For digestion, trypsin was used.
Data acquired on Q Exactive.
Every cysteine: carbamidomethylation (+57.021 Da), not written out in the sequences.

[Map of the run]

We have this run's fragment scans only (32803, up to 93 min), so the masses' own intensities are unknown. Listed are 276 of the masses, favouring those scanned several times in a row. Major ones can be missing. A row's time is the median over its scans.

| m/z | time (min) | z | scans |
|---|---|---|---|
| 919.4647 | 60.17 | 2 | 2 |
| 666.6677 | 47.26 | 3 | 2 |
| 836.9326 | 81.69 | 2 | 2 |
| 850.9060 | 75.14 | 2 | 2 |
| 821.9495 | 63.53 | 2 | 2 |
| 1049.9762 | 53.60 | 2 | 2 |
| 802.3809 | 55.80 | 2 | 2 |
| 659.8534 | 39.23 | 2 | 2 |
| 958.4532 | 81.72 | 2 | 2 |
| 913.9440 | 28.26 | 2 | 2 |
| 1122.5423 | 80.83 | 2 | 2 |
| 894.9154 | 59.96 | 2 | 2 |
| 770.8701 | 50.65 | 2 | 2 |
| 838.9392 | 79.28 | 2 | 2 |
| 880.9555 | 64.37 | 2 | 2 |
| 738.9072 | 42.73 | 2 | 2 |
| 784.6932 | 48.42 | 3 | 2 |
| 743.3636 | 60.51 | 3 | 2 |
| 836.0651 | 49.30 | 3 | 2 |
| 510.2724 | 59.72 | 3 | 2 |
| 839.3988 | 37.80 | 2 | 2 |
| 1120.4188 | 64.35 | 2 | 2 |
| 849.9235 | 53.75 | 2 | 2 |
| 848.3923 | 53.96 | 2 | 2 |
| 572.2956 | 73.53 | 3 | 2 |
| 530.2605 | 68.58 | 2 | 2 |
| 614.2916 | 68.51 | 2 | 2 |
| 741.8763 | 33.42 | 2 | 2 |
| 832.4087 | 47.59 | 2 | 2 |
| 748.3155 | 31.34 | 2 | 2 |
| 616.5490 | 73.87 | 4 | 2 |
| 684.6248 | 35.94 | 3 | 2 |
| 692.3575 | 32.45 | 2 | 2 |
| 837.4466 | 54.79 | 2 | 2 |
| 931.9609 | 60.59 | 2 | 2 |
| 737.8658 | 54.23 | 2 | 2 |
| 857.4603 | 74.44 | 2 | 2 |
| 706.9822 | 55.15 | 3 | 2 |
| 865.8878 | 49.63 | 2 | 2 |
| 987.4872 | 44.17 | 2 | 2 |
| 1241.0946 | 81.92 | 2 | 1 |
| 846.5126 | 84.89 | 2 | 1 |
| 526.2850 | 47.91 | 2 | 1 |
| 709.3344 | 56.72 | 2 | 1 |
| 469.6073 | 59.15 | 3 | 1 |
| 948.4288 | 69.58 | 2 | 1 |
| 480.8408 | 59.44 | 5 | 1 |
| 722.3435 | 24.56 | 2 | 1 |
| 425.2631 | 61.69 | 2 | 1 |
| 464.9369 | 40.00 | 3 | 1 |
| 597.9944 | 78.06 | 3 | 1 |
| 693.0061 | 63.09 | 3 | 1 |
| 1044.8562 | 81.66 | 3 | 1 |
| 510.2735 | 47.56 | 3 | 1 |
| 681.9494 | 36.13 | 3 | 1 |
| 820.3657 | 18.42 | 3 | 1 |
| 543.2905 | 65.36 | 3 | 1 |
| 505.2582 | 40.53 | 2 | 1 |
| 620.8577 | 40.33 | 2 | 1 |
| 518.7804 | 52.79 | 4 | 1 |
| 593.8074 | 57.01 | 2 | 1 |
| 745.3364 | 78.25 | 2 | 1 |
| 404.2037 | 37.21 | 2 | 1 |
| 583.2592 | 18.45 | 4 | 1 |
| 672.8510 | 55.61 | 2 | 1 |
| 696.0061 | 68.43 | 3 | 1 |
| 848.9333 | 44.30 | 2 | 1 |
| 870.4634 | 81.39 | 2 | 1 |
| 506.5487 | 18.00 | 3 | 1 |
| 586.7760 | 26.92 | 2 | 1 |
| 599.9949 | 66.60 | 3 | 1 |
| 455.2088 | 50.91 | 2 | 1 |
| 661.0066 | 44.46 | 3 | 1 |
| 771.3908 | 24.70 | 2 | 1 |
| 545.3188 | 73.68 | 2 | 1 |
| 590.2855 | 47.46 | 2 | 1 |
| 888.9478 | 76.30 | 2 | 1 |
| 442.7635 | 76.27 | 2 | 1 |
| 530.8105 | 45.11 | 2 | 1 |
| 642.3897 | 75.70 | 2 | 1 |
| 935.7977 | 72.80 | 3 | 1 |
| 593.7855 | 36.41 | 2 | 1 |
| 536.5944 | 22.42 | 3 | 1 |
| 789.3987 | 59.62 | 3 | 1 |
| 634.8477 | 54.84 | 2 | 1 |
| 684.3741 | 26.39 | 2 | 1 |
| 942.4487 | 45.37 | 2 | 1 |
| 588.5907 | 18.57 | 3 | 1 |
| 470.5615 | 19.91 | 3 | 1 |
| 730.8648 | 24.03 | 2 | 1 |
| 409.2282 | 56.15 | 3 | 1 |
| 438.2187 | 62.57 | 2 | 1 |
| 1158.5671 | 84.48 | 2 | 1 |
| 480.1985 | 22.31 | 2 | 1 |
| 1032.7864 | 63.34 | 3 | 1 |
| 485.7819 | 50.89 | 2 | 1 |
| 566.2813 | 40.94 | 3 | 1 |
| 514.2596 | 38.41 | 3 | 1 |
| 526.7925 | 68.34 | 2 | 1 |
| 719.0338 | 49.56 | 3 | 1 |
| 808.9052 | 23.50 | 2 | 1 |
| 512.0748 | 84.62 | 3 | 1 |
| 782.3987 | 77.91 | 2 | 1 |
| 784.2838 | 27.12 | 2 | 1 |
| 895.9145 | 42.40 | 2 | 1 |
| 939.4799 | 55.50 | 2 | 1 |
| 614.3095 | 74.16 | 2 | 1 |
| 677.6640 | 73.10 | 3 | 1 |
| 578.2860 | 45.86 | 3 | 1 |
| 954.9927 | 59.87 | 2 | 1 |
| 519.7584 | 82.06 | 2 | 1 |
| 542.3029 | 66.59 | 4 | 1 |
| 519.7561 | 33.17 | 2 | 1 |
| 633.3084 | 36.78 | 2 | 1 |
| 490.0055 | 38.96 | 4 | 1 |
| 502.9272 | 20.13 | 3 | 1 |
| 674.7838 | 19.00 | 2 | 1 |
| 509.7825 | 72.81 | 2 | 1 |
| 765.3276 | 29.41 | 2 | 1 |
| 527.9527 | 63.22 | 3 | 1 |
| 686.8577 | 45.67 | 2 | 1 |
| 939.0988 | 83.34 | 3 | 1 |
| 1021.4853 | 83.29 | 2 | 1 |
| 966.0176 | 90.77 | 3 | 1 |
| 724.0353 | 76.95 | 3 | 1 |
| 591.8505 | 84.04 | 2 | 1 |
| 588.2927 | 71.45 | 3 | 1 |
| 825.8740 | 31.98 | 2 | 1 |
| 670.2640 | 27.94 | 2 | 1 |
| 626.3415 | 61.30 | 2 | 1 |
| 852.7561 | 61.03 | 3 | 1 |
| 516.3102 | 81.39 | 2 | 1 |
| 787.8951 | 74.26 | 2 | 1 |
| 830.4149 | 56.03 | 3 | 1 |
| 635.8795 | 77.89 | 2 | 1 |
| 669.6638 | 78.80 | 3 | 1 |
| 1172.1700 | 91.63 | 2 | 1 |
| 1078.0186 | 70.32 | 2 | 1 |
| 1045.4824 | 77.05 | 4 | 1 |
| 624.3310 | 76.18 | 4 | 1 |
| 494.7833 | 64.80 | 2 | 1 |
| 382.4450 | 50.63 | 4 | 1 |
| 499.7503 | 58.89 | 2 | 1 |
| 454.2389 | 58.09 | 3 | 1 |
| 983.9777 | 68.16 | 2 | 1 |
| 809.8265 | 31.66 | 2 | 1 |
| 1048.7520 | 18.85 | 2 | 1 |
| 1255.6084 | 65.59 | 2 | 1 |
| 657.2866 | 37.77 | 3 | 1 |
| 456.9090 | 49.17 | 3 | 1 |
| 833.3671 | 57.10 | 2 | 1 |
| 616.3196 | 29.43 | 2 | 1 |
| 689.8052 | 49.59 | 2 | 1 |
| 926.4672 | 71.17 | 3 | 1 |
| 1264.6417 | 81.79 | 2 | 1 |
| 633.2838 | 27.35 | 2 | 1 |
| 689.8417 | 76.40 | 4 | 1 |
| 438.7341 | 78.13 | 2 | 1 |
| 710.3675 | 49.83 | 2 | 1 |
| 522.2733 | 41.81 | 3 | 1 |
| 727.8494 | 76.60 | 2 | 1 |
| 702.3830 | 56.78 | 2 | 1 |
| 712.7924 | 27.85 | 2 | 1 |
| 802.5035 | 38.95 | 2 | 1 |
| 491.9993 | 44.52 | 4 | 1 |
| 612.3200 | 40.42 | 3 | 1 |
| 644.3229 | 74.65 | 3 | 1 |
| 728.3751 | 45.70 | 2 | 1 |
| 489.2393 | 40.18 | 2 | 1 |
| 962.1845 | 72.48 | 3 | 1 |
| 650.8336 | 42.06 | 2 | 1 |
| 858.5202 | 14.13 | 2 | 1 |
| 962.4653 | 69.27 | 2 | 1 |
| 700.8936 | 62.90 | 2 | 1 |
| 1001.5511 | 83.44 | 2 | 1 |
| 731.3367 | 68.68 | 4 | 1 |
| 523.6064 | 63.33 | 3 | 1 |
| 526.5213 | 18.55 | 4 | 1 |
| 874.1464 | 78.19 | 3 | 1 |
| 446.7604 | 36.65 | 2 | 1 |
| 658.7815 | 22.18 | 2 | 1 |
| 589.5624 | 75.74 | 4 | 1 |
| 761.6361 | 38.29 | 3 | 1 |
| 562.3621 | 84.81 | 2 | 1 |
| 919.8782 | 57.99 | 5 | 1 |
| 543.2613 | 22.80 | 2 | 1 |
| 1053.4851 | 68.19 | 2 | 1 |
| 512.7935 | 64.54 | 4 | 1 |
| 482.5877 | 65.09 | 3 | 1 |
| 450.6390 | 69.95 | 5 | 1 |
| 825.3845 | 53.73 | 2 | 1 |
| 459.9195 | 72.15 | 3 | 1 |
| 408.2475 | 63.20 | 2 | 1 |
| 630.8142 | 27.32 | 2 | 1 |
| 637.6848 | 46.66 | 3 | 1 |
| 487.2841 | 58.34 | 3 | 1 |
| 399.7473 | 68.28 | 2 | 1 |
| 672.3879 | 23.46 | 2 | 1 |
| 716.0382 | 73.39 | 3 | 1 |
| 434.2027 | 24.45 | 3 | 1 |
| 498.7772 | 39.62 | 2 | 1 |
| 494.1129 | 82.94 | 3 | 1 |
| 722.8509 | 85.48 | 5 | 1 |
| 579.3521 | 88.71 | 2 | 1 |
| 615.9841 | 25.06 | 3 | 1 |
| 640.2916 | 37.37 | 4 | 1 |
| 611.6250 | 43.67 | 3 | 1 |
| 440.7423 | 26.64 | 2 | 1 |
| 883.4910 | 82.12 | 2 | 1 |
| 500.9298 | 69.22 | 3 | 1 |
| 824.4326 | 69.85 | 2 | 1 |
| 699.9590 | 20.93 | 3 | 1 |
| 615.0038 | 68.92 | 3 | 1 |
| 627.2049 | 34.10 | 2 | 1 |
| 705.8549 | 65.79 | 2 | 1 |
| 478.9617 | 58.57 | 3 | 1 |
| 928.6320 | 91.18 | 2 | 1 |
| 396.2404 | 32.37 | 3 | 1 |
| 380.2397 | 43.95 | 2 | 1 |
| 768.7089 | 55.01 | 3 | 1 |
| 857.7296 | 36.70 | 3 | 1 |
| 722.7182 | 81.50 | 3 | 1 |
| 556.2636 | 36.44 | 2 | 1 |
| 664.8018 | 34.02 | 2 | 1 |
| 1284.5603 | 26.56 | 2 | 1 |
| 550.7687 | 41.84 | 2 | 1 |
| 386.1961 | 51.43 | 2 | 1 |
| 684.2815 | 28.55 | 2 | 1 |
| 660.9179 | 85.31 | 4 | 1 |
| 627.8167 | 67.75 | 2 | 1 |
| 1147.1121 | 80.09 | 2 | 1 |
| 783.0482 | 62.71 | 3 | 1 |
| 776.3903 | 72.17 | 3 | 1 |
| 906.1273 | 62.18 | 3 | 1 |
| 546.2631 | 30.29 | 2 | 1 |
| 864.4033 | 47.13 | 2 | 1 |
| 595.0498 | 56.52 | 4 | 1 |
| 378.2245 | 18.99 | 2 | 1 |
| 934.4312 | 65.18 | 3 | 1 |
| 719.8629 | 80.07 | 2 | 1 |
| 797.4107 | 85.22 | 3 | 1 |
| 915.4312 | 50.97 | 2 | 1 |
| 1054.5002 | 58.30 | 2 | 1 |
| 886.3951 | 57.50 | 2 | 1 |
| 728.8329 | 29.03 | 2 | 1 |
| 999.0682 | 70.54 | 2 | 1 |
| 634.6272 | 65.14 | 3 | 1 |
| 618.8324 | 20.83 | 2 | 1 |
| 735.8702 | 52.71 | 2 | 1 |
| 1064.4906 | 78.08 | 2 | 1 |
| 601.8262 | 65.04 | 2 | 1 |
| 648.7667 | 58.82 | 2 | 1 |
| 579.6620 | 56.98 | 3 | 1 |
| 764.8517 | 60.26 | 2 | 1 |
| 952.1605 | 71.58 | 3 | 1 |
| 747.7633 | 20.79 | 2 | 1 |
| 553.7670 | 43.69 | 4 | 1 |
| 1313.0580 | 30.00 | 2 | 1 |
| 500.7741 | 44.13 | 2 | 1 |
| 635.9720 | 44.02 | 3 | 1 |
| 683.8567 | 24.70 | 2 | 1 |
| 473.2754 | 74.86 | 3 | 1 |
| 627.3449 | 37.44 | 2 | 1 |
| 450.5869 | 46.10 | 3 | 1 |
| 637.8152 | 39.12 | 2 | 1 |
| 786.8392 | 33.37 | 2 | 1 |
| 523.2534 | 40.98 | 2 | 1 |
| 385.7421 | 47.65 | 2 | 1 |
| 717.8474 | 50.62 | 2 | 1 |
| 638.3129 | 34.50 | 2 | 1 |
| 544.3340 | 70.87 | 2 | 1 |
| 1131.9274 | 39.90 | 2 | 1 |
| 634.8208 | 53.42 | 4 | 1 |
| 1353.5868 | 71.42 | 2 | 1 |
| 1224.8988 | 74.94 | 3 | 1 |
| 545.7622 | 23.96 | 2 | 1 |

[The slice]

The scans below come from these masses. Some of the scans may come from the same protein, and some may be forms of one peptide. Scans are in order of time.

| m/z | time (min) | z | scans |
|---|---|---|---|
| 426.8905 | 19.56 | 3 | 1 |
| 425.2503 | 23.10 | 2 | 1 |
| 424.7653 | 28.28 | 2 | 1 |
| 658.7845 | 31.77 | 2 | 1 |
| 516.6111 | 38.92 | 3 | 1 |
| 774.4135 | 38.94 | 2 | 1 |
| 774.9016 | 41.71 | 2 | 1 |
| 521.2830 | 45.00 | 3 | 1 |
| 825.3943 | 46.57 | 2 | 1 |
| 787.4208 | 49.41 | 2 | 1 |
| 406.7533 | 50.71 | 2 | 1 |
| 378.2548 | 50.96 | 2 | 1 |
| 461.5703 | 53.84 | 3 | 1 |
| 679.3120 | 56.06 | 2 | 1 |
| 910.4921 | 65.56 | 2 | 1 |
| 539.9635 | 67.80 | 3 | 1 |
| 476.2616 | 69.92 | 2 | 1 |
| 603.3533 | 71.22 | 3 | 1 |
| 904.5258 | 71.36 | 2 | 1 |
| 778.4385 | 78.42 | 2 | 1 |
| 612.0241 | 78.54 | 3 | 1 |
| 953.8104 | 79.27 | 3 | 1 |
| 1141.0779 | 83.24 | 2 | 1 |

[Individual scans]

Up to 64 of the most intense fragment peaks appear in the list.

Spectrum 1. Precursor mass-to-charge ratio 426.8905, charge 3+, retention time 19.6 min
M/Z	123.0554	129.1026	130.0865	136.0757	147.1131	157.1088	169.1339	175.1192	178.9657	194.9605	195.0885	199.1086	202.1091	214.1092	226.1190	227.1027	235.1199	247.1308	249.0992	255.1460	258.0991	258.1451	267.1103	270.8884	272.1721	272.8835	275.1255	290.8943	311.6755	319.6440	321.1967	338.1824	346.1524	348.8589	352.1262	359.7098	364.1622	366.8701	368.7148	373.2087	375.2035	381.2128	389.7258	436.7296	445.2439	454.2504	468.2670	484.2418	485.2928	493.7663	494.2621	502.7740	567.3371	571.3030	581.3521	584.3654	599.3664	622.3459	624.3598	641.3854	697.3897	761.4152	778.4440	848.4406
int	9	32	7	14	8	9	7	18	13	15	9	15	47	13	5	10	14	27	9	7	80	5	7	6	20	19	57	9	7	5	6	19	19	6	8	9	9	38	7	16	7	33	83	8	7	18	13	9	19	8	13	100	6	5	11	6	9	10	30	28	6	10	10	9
Rank 1: HHPEHGVGRPR
Assignment confidence: 99%
Peak assignments:
y(1)-H2O	157.1088
y(1)	175.1192
internal-HG	195.0885
internal-PE-CO	199.1086
internal-PE	227.1027
internal-HP	235.1199
a(2)	247.1308
internal-EH-H2O	249.0992
y(2)-NH3	255.1460
internal-EH	267.1103
y(2)	272.1721
b(2)	275.1255
b(5)(2+)	319.6440
y(6)(2+)	321.1967
internal-HPE-H2O	346.1524
internal-HPE	364.1622
y(7)-NH3(2+)	381.2128
y(7)(2+)	389.7258
y(8)-H2O(2+)	445.2439
y(8)(2+)	454.2504
y(4)-NH3	468.2670
y(4)	485.2928
y(9)-H2O(2+)	493.7663
y(9)-NH3(2+)	494.2621
y(9)(2+)	502.7740
y(5)-NH3	567.3371
y(10)(2+)	571.3030
y(5)	584.3654
y(6)-NH3	624.3598
y(6)	641.3854
y(7)-NH3	761.4152
y(7)	778.4440

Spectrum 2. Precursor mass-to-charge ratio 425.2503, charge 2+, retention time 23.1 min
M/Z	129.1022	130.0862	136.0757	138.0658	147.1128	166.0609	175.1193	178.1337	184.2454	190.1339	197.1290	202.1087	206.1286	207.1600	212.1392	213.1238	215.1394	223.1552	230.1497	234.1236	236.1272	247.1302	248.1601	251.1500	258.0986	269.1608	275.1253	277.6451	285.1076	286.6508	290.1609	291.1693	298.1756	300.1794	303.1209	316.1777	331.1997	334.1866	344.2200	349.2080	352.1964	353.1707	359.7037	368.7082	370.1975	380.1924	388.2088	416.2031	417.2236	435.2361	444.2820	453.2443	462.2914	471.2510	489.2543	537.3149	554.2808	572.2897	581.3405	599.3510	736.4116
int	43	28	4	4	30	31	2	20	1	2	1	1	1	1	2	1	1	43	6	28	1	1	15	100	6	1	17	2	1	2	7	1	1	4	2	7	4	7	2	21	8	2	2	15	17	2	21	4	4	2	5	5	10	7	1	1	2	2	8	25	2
Rank 1: HLHLTTK
Assignment confidence: 70%
Other contenders: something unlisted 30%
Peak assignments:
y(1)-H2O	129.1022
y(1)-NH3	130.0862
y(1)	147.1128
internal-LT-H2O	197.1290
internal-LT	215.1394
a(2)	223.1552
y(2)-H2O	230.1497
y(2)	248.1601
b(2)	251.1500
y(5)(2+)	300.1794
y(3)-H2O	331.1997
y(3)	349.2080
b(6)(2+)	352.1964
b(3)-H2O	370.1975
b(3)	388.2088
y(4)-H2O	444.2820
internal-HLTT	453.2443
y(4)	462.2914
y(5)-H2O	581.3405
y(5)	599.3510

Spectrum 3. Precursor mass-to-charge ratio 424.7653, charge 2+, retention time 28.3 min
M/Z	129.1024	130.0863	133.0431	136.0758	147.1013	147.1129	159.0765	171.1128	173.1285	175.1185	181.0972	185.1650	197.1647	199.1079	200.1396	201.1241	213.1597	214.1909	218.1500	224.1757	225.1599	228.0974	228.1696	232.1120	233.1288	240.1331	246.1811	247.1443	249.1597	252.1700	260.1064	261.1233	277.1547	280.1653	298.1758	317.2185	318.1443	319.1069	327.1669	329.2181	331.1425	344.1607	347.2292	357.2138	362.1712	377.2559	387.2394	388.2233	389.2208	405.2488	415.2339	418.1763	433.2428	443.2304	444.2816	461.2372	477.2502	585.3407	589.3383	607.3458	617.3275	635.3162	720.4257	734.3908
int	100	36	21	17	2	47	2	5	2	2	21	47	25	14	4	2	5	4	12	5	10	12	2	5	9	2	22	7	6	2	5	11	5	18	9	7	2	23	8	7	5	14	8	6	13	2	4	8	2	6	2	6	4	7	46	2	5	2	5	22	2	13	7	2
Rank 1: KIYPTVK
Assignment confidence: 99%
Peak assignments:
y(1)-H2O	129.1024
y(1)-NH3	130.0863
Y immonium	136.0758
y(1)	147.1129
a(2)	214.1909
b(2)-H2O	224.1757
b(2)-NH3	225.1599
y(2)-H2O	228.1696
y(2)	246.1811
internal-PTV-H2O	280.1653
internal-PTV	298.1758
y(3)-H2O	329.2181
internal-YPT-H2O	344.1607
y(3)	347.2292
internal-YPT	362.1712
a(3)	377.2559
b(3)-H2O	387.2394
b(3)-NH3	388.2233
b(3)	405.2488
y(4)	444.2816
internal-YPTV	461.2372
b(5)-H2O	585.3407
y(5)-H2O	589.3383
y(5)	607.3458
y(6)	720.4257

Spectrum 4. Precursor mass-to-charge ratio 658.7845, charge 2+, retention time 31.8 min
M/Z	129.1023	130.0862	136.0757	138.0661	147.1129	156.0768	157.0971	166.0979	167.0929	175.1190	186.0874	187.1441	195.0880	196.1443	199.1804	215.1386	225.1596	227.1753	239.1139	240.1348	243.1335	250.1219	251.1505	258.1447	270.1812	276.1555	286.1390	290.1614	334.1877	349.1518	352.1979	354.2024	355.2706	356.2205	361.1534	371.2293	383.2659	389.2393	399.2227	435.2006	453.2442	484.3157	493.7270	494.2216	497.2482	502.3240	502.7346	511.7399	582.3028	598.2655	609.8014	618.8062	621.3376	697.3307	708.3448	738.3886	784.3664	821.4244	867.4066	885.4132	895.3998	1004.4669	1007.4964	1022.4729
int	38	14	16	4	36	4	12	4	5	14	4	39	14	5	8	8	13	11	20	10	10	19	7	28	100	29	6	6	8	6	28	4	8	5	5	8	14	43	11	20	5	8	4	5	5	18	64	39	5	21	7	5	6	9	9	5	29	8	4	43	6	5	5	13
Rank 1: not identified

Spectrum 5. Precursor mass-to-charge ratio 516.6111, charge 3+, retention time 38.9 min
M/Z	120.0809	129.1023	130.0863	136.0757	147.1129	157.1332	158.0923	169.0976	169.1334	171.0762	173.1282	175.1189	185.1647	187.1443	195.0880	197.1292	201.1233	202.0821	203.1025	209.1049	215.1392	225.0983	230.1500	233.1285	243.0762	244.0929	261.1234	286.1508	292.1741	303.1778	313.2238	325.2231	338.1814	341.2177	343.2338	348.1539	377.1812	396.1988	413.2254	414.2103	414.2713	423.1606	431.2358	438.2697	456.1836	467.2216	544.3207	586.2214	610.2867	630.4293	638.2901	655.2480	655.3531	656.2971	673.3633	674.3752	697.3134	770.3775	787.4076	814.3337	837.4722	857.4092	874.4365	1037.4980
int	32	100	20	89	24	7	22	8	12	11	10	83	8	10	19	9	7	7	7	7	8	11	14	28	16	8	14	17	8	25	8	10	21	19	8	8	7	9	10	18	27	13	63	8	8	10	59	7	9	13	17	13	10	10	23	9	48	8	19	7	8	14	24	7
Rank 1: TKLAPYSNELQQR
Assignment confidence: 99%
Peak assignments:
Y immonium	136.0757
y(1)-NH3	158.0923
internal-AP	169.0976
y(1)	175.1189
internal-SN	202.0821
b(2)	230.1500
internal-PY-CO	233.1285
internal-NE	244.0929
internal-PY	261.1234
y(2)-NH3	286.1508
y(2)	303.1778
internal-KLA	313.2238
b(3)-H2O	325.2231
b(3)	343.2338
internal-PYS	348.1539
y(3)-H2O	413.2254
y(3)-NH3	414.2103
b(4)	414.2713
y(3)	431.2358
y(4)	544.3207
y(5)-H2O	655.3531
y(5)	673.3633
y(6)-NH3	770.3775
y(6)	787.4076
y(7)-NH3	857.4092
y(7)	874.4365
y(8)	1037.4980

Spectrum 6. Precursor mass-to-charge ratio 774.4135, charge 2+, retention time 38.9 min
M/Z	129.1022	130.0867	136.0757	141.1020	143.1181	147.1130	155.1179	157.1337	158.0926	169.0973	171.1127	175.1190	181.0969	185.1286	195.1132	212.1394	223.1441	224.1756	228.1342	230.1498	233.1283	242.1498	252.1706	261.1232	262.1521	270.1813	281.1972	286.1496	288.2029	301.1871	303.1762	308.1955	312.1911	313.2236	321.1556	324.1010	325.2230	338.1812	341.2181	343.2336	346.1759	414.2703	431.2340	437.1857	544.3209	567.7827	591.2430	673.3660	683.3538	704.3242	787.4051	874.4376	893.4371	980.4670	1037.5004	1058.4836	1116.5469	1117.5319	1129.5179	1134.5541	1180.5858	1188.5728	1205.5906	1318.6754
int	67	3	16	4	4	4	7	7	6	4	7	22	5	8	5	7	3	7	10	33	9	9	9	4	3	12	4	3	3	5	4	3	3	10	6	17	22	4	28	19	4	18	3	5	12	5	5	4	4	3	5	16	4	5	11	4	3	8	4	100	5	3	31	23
Same neutral mass as scan 5, at another charge and at about the same time. Shared peaks include that scan's y(1), y(2), y(3), y(4), y(5), y(6), y(7) and y(8).
Rank 1: TKLAPYSNELQQR
Assignment confidence: 99%
Peak assignments:
Y immonium	136.0757
internal-AP-CO	141.1020
internal-LA-CO	157.1337
y(1)-NH3	158.0926
internal-AP	169.0973
y(1)	175.1190
internal-LA	185.1286
b(2)-H2O	212.1394
b(2)	230.1498
internal-PY-CO	233.1283
internal-LQ	242.1498
internal-PY	261.1232
y(2)-NH3	286.1496
y(2)	303.1762
internal-KLA	313.2236
b(3)-H2O	325.2230
b(3)	343.2336
b(4)	414.2703
y(3)	431.2340
y(4)	544.3209
y(9)(2+)	567.7827
internal-PYSNE	591.2430
y(5)	673.3660
internal-PYSNEL	704.3242
y(6)	787.4051
y(7)	874.4376
y(8)	1037.5004
y(9)-H2O	1116.5469
y(9)-NH3	1117.5319
y(9)	1134.5541
y(10)-NH3	1188.5728
y(10)	1205.5906
y(11)	1318.6754

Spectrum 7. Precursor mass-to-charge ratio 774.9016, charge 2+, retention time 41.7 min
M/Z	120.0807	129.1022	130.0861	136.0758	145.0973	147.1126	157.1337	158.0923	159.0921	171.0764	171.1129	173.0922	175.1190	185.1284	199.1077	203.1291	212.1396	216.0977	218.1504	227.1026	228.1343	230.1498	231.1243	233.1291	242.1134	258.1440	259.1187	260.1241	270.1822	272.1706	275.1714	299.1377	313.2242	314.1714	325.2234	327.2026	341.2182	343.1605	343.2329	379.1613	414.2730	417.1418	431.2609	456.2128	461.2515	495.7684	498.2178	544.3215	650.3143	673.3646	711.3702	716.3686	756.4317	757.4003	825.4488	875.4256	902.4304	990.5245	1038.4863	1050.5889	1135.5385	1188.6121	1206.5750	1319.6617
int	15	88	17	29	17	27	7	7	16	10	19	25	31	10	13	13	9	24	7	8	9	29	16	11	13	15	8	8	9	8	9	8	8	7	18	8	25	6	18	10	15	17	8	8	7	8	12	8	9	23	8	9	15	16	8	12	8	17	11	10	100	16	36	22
Against scan 6, this peptide measures about 0.98 Da heavier. Shared peaks include scan 6's b(2), b(3), b(4), y(1), y(4) and y(5). Shifted by that mass: scan 6's y(7) to 875.4256, y(8) to 1038.4863, y(9) to 1135.5385, y(10) to 1206.5750, y(11) to 1319.6617.
Rank 1: TKLAPYSN[Deamidated]ELQQR
Assignment confidence: 98%
Peak assignments:
Y immonium	136.0758
y(1)-NH3	158.0923
y(1)	175.1190
b(2)-H2O	212.1396
b(2)	230.1498
internal-KLA	313.2242
b(3)-H2O	325.2234
b(3)	343.2329
b(4)	414.2730
y(4)	544.3215
y(5)	673.3646
y(7)	875.4256
y(8)	1038.4863
y(9)	1135.5385
y(10)	1206.5750
y(11)	1319.6617

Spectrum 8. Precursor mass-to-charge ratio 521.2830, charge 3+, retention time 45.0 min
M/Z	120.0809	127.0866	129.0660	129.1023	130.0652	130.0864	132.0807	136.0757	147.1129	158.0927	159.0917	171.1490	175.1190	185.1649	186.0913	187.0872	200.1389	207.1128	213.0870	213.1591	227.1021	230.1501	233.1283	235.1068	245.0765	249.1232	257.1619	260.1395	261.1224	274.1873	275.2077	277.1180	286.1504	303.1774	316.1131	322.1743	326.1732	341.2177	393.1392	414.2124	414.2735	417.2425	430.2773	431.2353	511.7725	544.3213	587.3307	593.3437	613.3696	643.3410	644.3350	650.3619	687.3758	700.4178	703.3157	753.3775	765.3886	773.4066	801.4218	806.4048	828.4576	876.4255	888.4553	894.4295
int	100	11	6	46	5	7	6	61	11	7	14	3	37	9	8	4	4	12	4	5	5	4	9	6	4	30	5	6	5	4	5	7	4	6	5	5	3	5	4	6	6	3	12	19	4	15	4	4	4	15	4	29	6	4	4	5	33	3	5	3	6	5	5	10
Compared with scan 6, the neutral mass is about 14.01 Da heavier. Recurring here: that scan's b(2), b(4), y(1), y(2), y(3) and y(4). Shifted by that mass: that scan's y(5) to 687.3758, y(6) to 801.4218, y(7) to 888.4553.
Rank 1: TKLAPYSNE[Methyl]LQQR
Assignment confidence: 90%
Peak assignments:
Y immonium	136.0757
y(1)-NH3	158.0927
y(1)	175.1190
b(2)	230.1501
y(2)-NH3	286.1504
y(2)	303.1774
y(3)-NH3	414.2124
b(4)	414.2735
y(3)	431.2353
y(4)	544.3213
y(5)	687.3758
y(6)	801.4218
y(7)	888.4553

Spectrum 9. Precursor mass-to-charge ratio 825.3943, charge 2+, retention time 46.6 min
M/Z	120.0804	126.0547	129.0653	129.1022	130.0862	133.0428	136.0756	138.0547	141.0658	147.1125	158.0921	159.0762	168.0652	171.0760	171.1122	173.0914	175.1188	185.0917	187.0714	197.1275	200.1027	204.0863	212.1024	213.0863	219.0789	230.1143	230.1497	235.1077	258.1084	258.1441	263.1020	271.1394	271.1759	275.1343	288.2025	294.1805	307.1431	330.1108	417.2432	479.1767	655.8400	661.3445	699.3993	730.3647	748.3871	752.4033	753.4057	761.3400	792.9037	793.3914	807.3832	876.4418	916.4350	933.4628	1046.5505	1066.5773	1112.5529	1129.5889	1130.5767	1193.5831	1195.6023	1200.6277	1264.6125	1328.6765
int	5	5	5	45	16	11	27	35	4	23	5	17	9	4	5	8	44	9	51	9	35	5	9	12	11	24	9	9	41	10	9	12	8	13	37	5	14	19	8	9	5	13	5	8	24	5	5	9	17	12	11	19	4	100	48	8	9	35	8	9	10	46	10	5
Rank 1: GEAQAM[Oxidation]LGQSTE[Methyl]ELR
Assignment confidence: 80%
Other contenders: GEAQAM[Oxidation]LGQSTEE[Methyl]LR 5%
Positional isomers that this scan does not fully resolve.
Peak assignments (first sequence):
y(1)-NH3	158.0921
a(2)	159.0762
internal-LG	171.1122
y(1)	175.1188
b(2)	187.0714
internal-AQ	200.1027
internal-AM[Oxidation]	219.0789
a(3)	230.1143
b(3)	258.1084
internal-AQA	271.1394
y(2)-NH3	271.1759
y(2)	288.2025
y(3)	417.2432
y(5)	661.3445
y(6)	748.3871
prec-CH4SO(2+)	793.3914
y(7)	876.4418
y(8)-NH3	916.4350
y(8)	933.4628
y(9)	1046.5505
y(10)-CH4SO	1129.5889
y(10)	1193.5831
y(11)-CH4SO	1200.6277
y(11)	1264.6125
y(12)-CH4SO	1328.6765

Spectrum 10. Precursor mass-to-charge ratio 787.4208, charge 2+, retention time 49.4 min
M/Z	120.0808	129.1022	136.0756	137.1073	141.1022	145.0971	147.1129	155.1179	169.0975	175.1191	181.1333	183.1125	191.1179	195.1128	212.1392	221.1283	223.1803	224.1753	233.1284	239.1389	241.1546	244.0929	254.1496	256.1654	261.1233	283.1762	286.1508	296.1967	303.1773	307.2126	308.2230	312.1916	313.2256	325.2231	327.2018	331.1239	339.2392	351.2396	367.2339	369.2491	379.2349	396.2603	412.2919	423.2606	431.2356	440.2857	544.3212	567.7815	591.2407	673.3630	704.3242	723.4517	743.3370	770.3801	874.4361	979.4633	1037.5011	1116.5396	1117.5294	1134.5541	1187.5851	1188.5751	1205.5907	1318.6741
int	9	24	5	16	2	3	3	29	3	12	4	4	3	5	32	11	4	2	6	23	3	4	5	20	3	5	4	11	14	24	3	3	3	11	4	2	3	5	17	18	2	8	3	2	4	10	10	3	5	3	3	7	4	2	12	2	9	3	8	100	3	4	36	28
Compared with scan 6, the neutral mass is about 26.01 Da heavier. Recurring here: that scan's y(4), y(5), y(7), y(8), y(9), y(9)(2+), y(10) and y(11). Shifted by that mass: that scan's b(2) to 256.1654, b(3) to 369.2491, b(4) to 440.2857.
Rank 1: [Delta:H(2)C(2)]-TKLAPYSNELQQR
Assignment confidence: 80%
Other contenders: something unlisted 20%
Peak assignments:
Y immonium	136.0756
internal-AP-CO	141.1022
internal-AP	169.0975
y(1)	175.1191
internal-PY-CO	233.1284
b(2)-NH3	239.1389
internal-NE	244.0929
b(2)	256.1654
internal-PY	261.1233
y(2)-NH3	286.1508
y(2)	303.1773
internal-KLA	313.2256
internal-SNE	331.1239
b(3)-H2O	351.2396
b(3)	369.2491
a(4)	412.2919
b(4)-NH3	423.2606
y(3)	431.2356
b(4)	440.2857
y(4)	544.3212
y(9)(2+)	567.7815
internal-PYSNE	591.2407
y(5)	673.3630
internal-PYSNEL	704.3242
y(6)-NH3	770.3801
y(7)	874.4361
y(8)	1037.5011
y(9)-H2O	1116.5396
y(9)-NH3	1117.5294
y(9)	1134.5541
y(10)-H2O	1187.5851
y(10)	1205.5907
y(11)	1318.6741

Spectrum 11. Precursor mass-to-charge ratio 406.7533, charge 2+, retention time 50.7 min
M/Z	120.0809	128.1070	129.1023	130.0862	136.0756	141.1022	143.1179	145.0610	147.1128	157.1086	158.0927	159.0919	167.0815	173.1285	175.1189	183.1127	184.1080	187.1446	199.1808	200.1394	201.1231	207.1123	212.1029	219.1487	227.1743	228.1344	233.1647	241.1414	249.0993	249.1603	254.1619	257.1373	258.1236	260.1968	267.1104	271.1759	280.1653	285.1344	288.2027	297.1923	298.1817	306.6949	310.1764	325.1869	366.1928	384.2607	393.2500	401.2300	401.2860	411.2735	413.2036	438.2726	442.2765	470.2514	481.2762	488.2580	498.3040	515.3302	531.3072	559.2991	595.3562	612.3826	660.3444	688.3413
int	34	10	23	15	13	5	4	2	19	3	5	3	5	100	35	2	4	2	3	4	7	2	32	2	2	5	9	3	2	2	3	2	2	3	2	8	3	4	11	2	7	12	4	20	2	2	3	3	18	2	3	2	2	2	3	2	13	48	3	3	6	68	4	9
Rank 1: SIPNIIR
Assignment confidence: 85%
Other contenders: something unlisted 15%
Peak assignments:
y(1)-H2O	157.1086
y(1)-NH3	158.0927
a(2)	173.1285
y(1)	175.1189
b(2)-H2O	183.1127
internal-PN-CO	184.1080
internal-II-CO	199.1808
internal-NI-CO	200.1394
b(2)	201.1231
internal-PN	212.1029
internal-II	227.1743
internal-NI	228.1344
y(2)-NH3	271.1759
b(3)-H2O	280.1653
y(2)	288.2027
y(5)(2+)	306.6949
internal-IPN	325.1869
y(3)-NH3	384.2607
y(3)	401.2860
internal-IPNI	438.2726
y(4)-NH3	498.3040
y(4)	515.3302
y(5)-NH3	595.3562
y(5)	612.3826

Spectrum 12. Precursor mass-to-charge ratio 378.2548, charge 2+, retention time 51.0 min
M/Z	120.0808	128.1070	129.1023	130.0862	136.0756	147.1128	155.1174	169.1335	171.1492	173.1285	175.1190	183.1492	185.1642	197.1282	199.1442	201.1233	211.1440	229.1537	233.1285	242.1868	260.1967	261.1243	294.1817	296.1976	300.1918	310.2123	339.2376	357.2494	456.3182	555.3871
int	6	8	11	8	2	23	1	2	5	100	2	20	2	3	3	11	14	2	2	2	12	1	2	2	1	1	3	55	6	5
Rank 1: no confident match

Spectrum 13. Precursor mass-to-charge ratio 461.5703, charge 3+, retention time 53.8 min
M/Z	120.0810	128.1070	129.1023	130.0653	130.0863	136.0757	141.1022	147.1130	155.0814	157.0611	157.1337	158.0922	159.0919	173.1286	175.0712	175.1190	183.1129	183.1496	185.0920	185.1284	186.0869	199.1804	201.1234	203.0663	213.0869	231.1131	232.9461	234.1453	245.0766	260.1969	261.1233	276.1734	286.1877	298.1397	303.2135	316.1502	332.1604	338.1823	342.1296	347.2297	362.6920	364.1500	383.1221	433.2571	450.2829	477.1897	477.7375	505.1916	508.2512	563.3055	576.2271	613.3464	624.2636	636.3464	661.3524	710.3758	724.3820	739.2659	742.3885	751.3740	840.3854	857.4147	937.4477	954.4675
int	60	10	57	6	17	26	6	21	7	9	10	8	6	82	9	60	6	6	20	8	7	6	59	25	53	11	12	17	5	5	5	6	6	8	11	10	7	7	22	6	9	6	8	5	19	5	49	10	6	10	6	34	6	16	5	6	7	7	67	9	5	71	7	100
Rank 1: ISDIPDEYFKR
Assignment confidence: 99%
Peak assignments:
F immonium	120.0810
Y immonium	136.0757
y(1)-NH3	158.0922
a(2)	173.1286
internal-SD-CO	175.0712
y(1)	175.1190
b(2)-H2O	183.1129
internal-PD-CO	185.0920
b(2)	201.1234
internal-SD	203.0663
internal-PD	213.0869
internal-DE	245.0766
y(2)-NH3	286.1877
b(3)-H2O	298.1397
y(2)	303.2135
b(3)	316.1502
internal-PDE	342.1296
y(5)-H2O(2+)	362.6920
y(3)-NH3	433.2571
y(3)	450.2829
y(7)(2+)	477.7375
internal-PDEY	505.1916
y(4)	613.3464
y(5)-H2O	724.3820
y(5)	742.3885
y(6)-NH3	840.3854
y(6)	857.4147
y(7)-NH3	937.4477
y(7)	954.4675

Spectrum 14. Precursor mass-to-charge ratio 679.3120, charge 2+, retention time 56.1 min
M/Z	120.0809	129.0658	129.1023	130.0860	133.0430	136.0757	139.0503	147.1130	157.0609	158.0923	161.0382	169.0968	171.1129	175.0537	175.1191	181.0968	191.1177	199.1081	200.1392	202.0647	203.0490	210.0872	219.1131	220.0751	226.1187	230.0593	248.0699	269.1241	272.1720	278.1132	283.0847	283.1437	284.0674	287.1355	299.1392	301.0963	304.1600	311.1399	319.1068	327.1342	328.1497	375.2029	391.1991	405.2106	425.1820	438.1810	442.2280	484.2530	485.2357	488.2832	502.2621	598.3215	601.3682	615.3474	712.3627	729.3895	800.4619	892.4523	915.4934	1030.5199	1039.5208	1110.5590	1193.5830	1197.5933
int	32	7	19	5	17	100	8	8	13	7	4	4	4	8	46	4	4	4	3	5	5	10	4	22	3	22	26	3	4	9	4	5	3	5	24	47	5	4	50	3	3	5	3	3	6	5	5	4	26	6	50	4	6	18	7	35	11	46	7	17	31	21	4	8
Rank 1: CSAFYNLPTER
Assignment confidence: 99%
Peak assignments:
F immonium	120.0809
a(1)	133.0430
Y immonium	136.0757
y(1)-NH3	158.0923
internal-PT-CO	171.1129
y(1)	175.1191
internal-PT-H2O	181.0968
internal-AF-CO	191.1177
internal-PT	199.1081
internal-AF	219.1131
a(2)	220.0751
b(2)-H2O	230.0593
b(2)	248.0699
internal-YN	278.1132
internal-FY-CO	283.1437
y(2)-NH3	287.1355
b(3)-H2O	301.0963
y(2)	304.1600
internal-FY	311.1399
b(3)	319.1068
internal-PTE	328.1497
internal-YNL	391.1991
y(3)	405.2106
internal-FYN	425.1820
y(4)-H2O	484.2530
y(4)-NH3	485.2357
y(4)	502.2621
y(5)-NH3	598.3215
y(5)	615.3474
y(6)-NH3	712.3627
y(6)	729.3895
y(7)	892.4523
y(8)	1039.5208
y(9)	1110.5590
y(10)	1197.5933

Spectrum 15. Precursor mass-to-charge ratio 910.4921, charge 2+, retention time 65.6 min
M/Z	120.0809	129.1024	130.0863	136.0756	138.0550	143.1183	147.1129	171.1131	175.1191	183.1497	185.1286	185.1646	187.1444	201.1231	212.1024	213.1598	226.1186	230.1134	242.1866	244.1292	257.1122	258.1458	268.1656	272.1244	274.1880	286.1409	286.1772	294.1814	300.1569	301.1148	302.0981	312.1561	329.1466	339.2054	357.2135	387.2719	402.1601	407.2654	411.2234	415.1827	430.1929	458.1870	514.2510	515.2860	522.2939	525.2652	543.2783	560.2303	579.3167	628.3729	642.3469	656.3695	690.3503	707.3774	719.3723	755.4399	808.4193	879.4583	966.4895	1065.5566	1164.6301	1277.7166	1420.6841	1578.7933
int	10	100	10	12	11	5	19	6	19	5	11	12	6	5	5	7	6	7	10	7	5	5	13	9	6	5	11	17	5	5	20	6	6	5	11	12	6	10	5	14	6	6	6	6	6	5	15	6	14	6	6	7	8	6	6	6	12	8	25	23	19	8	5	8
Rank 1: AVSERIVHDYKDIFK
Assignment confidence: 95%
Peak assignments:
F immonium	120.0809
y(1)-H2O	129.1024
y(1)-NH3	130.0863
Y immonium	136.0756
a(2)	143.1183
y(1)	147.1129
b(2)	171.1131
b(3)	258.1458
y(2)	294.1814
internal-KDI	357.2135
y(3)	407.2654
y(4)	522.2939
b(6)	656.3695
b(7)	755.4399

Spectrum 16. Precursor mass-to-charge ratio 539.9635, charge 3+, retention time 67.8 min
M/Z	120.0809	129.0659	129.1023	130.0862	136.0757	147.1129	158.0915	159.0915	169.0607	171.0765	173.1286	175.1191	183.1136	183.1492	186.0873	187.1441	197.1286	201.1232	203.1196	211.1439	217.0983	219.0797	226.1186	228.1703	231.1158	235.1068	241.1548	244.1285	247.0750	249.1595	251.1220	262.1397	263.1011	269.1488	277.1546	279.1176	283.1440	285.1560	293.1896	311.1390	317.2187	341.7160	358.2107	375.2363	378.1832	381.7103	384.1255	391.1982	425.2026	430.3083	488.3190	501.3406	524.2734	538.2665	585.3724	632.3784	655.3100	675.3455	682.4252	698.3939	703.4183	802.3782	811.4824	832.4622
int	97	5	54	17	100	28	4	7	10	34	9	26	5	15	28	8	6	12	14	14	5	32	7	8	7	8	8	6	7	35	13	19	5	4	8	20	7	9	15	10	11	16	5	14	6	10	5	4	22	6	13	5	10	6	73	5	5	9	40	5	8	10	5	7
Rank 1: GQVKN[Deamidated]FFNPPIISR
Assignment confidence: 90%
Other contenders: GQVKNFFN[Deamidated]PPIISR 5%
Positional isomers that this scan does not fully resolve.
Peak assignments (first sequence):
F immonium	120.0809
a(2)	158.0915
b(2)-NH3	169.0607
y(1)	175.1191
b(2)	186.0873
b(3)	285.1560
y(5)(2+)	293.1896
y(6)(2+)	341.7160
y(3)-NH3	358.2107
y(3)	375.2363
internal-KN[Deamidated]F	391.1982
y(4)	488.3190
internal-KN[Deamidated]FF	538.2665
y(5)	585.3724
b(6)	675.3455
y(6)	682.4252

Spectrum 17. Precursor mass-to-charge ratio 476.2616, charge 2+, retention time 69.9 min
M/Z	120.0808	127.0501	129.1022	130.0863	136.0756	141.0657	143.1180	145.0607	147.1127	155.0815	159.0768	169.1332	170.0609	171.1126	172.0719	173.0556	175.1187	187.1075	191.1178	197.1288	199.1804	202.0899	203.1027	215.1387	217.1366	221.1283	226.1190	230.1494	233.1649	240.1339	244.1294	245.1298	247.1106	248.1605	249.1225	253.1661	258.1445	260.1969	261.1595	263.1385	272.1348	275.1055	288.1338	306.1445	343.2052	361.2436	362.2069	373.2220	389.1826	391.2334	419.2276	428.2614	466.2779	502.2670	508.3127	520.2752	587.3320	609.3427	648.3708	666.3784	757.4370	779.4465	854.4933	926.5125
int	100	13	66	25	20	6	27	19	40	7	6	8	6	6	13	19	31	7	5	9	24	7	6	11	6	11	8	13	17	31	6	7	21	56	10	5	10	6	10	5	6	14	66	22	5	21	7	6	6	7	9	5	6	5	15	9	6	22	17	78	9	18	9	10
Rank 1: TTTGM[Oxidation]ALLK
Assignment confidence: 30%
Other contenders: KMIEKM[Oxidation]R 10%; something unlisted 60%
More than one sequence is compatible with the scan.
From: Oligopeptide/dipeptide ABC transporter, ATP-binding protein (TDE_1075, Q73NS7), if the peptide is right
Peak assignments (first sequence):
y(1)-H2O	129.1022
y(1)-NH3	130.0863
y(1)	147.1127
b(2)	203.1027
y(2)	260.1969
y(6)	648.3708

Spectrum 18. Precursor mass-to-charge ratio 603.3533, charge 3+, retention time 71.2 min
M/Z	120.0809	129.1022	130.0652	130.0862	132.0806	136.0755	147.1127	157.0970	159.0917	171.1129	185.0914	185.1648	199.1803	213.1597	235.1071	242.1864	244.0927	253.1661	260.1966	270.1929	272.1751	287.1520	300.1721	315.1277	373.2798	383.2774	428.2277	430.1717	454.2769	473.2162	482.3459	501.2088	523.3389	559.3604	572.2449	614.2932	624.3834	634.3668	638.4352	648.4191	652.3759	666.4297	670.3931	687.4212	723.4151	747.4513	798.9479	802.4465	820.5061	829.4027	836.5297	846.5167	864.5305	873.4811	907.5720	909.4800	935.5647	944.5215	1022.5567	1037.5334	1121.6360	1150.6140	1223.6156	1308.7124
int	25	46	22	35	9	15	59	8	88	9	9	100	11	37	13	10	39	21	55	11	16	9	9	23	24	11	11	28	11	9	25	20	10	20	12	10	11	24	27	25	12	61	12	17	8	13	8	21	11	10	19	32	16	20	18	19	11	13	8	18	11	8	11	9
Rank 1: VLLRPSPTAADQWILK
Assignment confidence: 99%
Peak assignments:
y(1)-H2O	129.1022
y(1)-NH3	130.0862
y(1)	147.1127
internal-PS-CO	157.0970
W immonium	159.0917
internal-PS	185.0914
a(2)	185.1648
b(2)	213.1597
y(2)-H2O	242.1864
internal-DQ	244.0927
y(2)	260.1966
internal-LR	270.1929
internal-WI-CO	272.1751
internal-WI	300.1721
internal-ADQ	315.1277
y(3)	373.2798
internal-LLR	383.2774
internal-QWI	428.2277
internal-DQW	430.1717
internal-LRPS	454.2769
b(4)	482.3459
internal-ADQW	501.2088
y(4)	559.3604
a(6)	638.4352
b(6)-H2O	648.4191
b(6)	666.4297
y(5)-NH3	670.3931
y(5)	687.4212
y(6)	802.4465
a(8)	836.5297
b(8)-H2O	846.5167
b(8)	864.5305
y(7)	873.4811
a(9)	907.5720
b(9)	935.5647
y(8)	944.5215
b(11)	1121.6360

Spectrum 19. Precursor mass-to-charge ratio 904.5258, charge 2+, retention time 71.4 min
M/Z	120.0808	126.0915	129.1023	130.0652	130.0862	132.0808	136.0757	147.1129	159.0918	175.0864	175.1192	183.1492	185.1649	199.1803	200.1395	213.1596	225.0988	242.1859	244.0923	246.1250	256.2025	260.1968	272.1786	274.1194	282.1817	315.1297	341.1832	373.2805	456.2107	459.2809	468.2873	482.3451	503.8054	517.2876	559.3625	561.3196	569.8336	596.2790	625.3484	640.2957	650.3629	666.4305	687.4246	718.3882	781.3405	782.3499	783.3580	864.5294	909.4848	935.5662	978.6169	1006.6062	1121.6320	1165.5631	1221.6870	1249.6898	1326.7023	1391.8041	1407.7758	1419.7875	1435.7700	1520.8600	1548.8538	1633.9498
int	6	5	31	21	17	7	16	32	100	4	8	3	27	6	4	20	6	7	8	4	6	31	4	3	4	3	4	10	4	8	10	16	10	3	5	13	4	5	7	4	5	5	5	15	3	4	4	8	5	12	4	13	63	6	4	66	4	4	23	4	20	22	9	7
The same neutral mass as scan 18, at another charge and at about the same time. Shared peaks include scan 18's b(8), b(9), b(11), y(1), y(2), y(3), y(4) and y(5).
Rank 1: VLLRPSPTAADQWILK
Assignment confidence: 99%
Peak assignments:
y(1)-H2O	129.1023
y(1)-NH3	130.0862
y(1)	147.1129
W immonium	159.0918
a(2)	185.1649
b(2)	213.1596
y(2)-H2O	242.1859
internal-DQ	244.0923
y(2)	260.1968
internal-ADQ	315.1297
internal-PTAA	341.1832
y(3)	373.2805
internal-PTAAD	456.2107
b(9)-H2O(2+)	459.2809
b(9)(2+)	468.2873
b(4)	482.3451
b(10)(2+)	503.8054
y(4)	559.3625
b(11)(2+)	561.3196
b(12)(2+)	625.3484
b(6)	666.4305
y(5)	687.4246
b(13)(2+)	718.3882
b(8)	864.5294
b(9)	935.5662
b(10)	1006.6062
b(11)	1121.6320
a(12)	1221.6870
b(12)	1249.6898
y(12)	1326.7023
a(13)	1407.7758
b(13)	1435.7700
a(14)	1520.8600
b(14)	1548.8538

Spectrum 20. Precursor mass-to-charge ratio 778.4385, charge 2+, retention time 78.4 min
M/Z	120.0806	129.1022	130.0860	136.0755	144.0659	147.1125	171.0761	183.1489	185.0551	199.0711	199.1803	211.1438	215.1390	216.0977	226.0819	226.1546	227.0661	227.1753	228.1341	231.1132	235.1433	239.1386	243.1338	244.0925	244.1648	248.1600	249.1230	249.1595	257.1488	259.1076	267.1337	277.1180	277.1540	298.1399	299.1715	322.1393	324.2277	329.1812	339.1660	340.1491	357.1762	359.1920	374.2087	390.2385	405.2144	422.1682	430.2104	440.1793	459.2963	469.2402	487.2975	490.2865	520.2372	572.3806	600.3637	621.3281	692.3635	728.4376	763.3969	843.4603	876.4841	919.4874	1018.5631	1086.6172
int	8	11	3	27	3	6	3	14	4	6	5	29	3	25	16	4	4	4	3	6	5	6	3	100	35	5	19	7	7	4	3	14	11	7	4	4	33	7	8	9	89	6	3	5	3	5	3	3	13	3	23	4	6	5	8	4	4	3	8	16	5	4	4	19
Rank 1: NELIPLLYIQDPK
Assignment confidence: 99%
Peak assignments:
y(1)-H2O	129.1022
y(1)-NH3	130.0860
Y immonium	136.0755
y(1)	147.1125
internal-IP-CO	183.1489
internal-LI-CO	199.1803
internal-IP	211.1438
internal-EL-CO	215.1390
a(2)	216.0977
b(2)-H2O	226.0819
y(2)-H2O	226.1546
b(2)-NH3	227.0661
internal-LI	227.1753
internal-EL	243.1338
b(2)	244.0925
y(2)	244.1648
internal-LY-CO	249.1595
internal-LY	277.1540
internal-LIP	324.2277
a(3)	329.1812
b(3)-H2O	339.1660
b(3)-NH3	340.1491
b(3)	357.1762
y(3)	359.1920
internal-LLY	390.2385
internal-YIQ	405.2144
y(4)-H2O	469.2402
internal-YIQD	520.2372
internal-PLLYIQ	728.4376
y(6)	763.3969
y(7)	876.4841
y(9)	1086.6172

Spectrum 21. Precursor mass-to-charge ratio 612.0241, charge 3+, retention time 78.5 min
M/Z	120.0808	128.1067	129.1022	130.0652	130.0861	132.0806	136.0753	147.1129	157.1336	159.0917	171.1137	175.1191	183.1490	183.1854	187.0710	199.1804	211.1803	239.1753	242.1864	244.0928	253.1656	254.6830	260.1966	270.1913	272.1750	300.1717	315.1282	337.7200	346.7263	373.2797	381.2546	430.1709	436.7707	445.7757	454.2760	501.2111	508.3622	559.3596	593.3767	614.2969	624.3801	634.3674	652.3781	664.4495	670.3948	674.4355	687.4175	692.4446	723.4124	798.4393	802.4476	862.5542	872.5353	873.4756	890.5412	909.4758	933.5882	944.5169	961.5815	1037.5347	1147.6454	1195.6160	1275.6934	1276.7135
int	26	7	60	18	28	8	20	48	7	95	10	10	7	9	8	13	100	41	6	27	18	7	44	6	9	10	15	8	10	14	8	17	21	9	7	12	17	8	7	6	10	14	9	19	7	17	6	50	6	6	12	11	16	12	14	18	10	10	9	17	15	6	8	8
Against scan 18, the neutral mass is about 26.01 Da heavier. Shared peaks include scan 18's y(1), y(2), y(3), y(4), y(5), y(6), y(7) and y(8). Shifted by that mass: that scan's b(2) to 239.1753, b(4) to 508.3622, b(6) to 692.4446, b(8) to 890.5412, b(9) to 961.5815.
Rank 1: [Delta:H(2)C(2)]-VLLRPSPTAADQWILK
Assignment confidence: 85%
Other contenders: something unlisted 15%
Peak assignments:
y(1)-H2O	129.1022
y(1)-NH3	130.0861
y(1)	147.1129
W immonium	159.0917
internal-AD	187.0710
a(2)	211.1803
b(2)	239.1753
y(2)-H2O	242.1864
internal-DQ	244.0928
b(4)(2+)	254.6830
y(2)	260.1966
internal-LR	270.1913
internal-WI-CO	272.1750
internal-WI	300.1717
internal-ADQ	315.1282
b(6)-H2O(2+)	337.7200
b(6)(2+)	346.7263
y(3)	373.2797
internal-DQW	430.1709
b(8)-H2O(2+)	436.7707
b(8)(2+)	445.7757
internal-LRPS	454.2760
internal-ADQW	501.2111
b(4)	508.3622
y(4)	559.3596
a(6)	664.4495
y(5)-NH3	670.3948
b(6)-H2O	674.4355
y(5)	687.4175
b(6)	692.4446
y(14)(2+)	798.4393
y(6)	802.4476
a(8)	862.5542
b(8)-H2O	872.5353
y(7)	873.4756
b(8)	890.5412
a(9)	933.5882
y(8)	944.5169
b(9)	961.5815
b(11)	1147.6454
b(12)	1275.6934

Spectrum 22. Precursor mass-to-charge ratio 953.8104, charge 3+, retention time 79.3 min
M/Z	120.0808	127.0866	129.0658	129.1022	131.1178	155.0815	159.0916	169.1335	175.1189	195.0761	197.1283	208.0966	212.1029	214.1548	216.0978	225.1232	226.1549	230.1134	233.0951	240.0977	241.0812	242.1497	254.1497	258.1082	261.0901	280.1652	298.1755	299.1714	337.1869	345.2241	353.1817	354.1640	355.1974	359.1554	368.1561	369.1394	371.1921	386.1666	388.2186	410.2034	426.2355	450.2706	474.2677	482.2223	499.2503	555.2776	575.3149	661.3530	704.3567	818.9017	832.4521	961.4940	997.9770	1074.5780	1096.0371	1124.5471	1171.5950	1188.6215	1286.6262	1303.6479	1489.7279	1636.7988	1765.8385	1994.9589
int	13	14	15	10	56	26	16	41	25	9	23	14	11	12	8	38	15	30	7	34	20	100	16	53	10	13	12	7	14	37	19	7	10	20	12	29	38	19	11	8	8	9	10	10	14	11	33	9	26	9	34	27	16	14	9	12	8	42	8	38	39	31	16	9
Rank 1: LQEQLGPVTQEFWDNLEKETEGLR
Assignment confidence: 99%
Peak assignments:
F immonium	120.0808
internal-GP-CO	127.0866
internal-GP	155.0815
W immonium	159.0916
internal-PV-CO	169.1335
y(1)	175.1189
internal-PV	197.1283
internal-TQ-H2O	212.1029
a(2)	214.1548
b(2)-NH3	225.1232
internal-TQ	230.1134
internal-QE-H2O	240.0977
b(2)	242.1497
internal-GPV	254.1497
internal-QE	258.1082
internal-PVT-H2O	280.1652
internal-PVT	298.1755
internal-QLG	299.1714
y(3)	345.2241
b(3)-H2O	353.1817
b(3)-NH3	354.1640
internal-GPVT	355.1974
internal-TQE	359.1554
internal-QEQ-H2O	368.1561
b(3)	371.1921
internal-QEQ	386.1666
internal-PVTQ	426.2355
y(4)	474.2677
b(4)-NH3	482.2223
b(4)	499.2503
internal-PVTQE	555.2776
y(5)	575.3149
y(6)	704.3567
y(13)(2+)	818.9017
y(7)	832.4521
y(8)	961.4940
y(16)(2+)	997.9770
y(9)	1074.5780
y(18)(2+)	1096.0371
y(19)(2+)	1124.5471
y(10)-NH3	1171.5950
y(10)	1188.6215
y(11)	1303.6479
y(12)	1489.7279
y(13)	1636.7988
y(14)	1765.8385
y(16)	1994.9589

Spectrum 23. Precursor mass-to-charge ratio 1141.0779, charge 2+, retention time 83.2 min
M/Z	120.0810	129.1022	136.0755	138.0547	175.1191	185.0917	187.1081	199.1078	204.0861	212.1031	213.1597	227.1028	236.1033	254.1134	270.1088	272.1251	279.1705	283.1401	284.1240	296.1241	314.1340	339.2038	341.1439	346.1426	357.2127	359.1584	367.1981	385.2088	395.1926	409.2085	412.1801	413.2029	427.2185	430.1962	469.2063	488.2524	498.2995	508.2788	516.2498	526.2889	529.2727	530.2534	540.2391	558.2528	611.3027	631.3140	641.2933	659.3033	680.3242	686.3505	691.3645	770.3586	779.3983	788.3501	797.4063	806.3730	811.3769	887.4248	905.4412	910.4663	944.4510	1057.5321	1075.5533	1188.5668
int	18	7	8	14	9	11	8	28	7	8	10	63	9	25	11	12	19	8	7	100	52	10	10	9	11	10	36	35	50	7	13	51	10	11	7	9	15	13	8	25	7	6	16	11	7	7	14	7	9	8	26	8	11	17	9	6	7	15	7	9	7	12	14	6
Rank 1: GTEAAGATFVGIMPSSLPESVIF
Assignment confidence: 90%
Peak assignments:
F immonium	120.0810
internal-EAA-H2O	254.1134
b(3)-H2O	270.1088
internal-EAA	272.1251
y(2)	279.1705
internal-PES-H2O	296.1241
internal-PES	314.1340
b(4)-H2O	341.1439
b(4)	359.1584
internal-PSSL	385.2088
internal-PESV	413.2029
internal-SLPE	427.2185
b(5)	430.1962
b(6)-H2O	469.2063
internal-PESVI	526.2889
b(7)-H2O	540.2391
b(7)	558.2528
internal-PSSLPE	611.3027
b(8)-H2O	641.2933
b(8)	659.3033
y(6)	691.3645
b(9)	806.3730
b(10)-H2O	887.4248
b(10)	905.4412
b(11)-H2O	944.4510
b(12)-H2O	1057.5321
b(12)	1075.5533

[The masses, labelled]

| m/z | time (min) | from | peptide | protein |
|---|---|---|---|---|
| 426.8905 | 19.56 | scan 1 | HHPEHGVGRPR | - |
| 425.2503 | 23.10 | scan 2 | HLHLTTK (uncertain) | - |
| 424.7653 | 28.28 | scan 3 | KIYPTVK | - |
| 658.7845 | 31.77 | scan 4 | unassigned | - |
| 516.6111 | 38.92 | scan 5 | TKLAPYSNELQQR | - |
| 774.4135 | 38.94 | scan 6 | TKLAPYSNELQQR | - |
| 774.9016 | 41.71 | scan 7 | TKLAPYSN[Deamidated]ELQQR | - |
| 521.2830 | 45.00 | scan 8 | TKLAPYSNE[Methyl]LQQR | - |
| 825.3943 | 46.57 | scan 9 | GEAQAM[Oxidation]LGQSTE[Methyl]ELR (site uncertain) | - |
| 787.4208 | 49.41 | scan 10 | [Delta:H(2)C(2)]-TKLAPYSNELQQR (uncertain) | - |
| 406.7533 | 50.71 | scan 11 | SIPNIIR | - |
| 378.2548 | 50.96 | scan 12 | unassigned | - |
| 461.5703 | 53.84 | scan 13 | ISDIPDEYFKR | - |
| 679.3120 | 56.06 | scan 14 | CSAFYNLPTER | - |
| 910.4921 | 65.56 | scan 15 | AVSERIVHDYKDIFK | - |
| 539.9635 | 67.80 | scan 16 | GQVKN[Deamidated]FFNPPIISR (site uncertain) | - |
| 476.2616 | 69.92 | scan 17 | TTTGM[Oxidation]ALLK (only a guess) | Oligopeptide/dipeptide ABC transporter, ATP-binding protein (Q73NS7), if the peptide is right |
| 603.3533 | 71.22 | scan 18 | VLLRPSPTAADQWILK | - |
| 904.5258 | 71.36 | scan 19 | VLLRPSPTAADQWILK | - |
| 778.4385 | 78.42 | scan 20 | NELIPLLYIQDPK | - |
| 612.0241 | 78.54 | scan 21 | [Delta:H(2)C(2)]-VLLRPSPTAADQWILK | - |
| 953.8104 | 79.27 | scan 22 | LQEQLGPVTQEFWDNLEKETEGLR | - |
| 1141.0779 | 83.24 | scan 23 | GTEAAGATFVGIMPSSLPESVIF | - |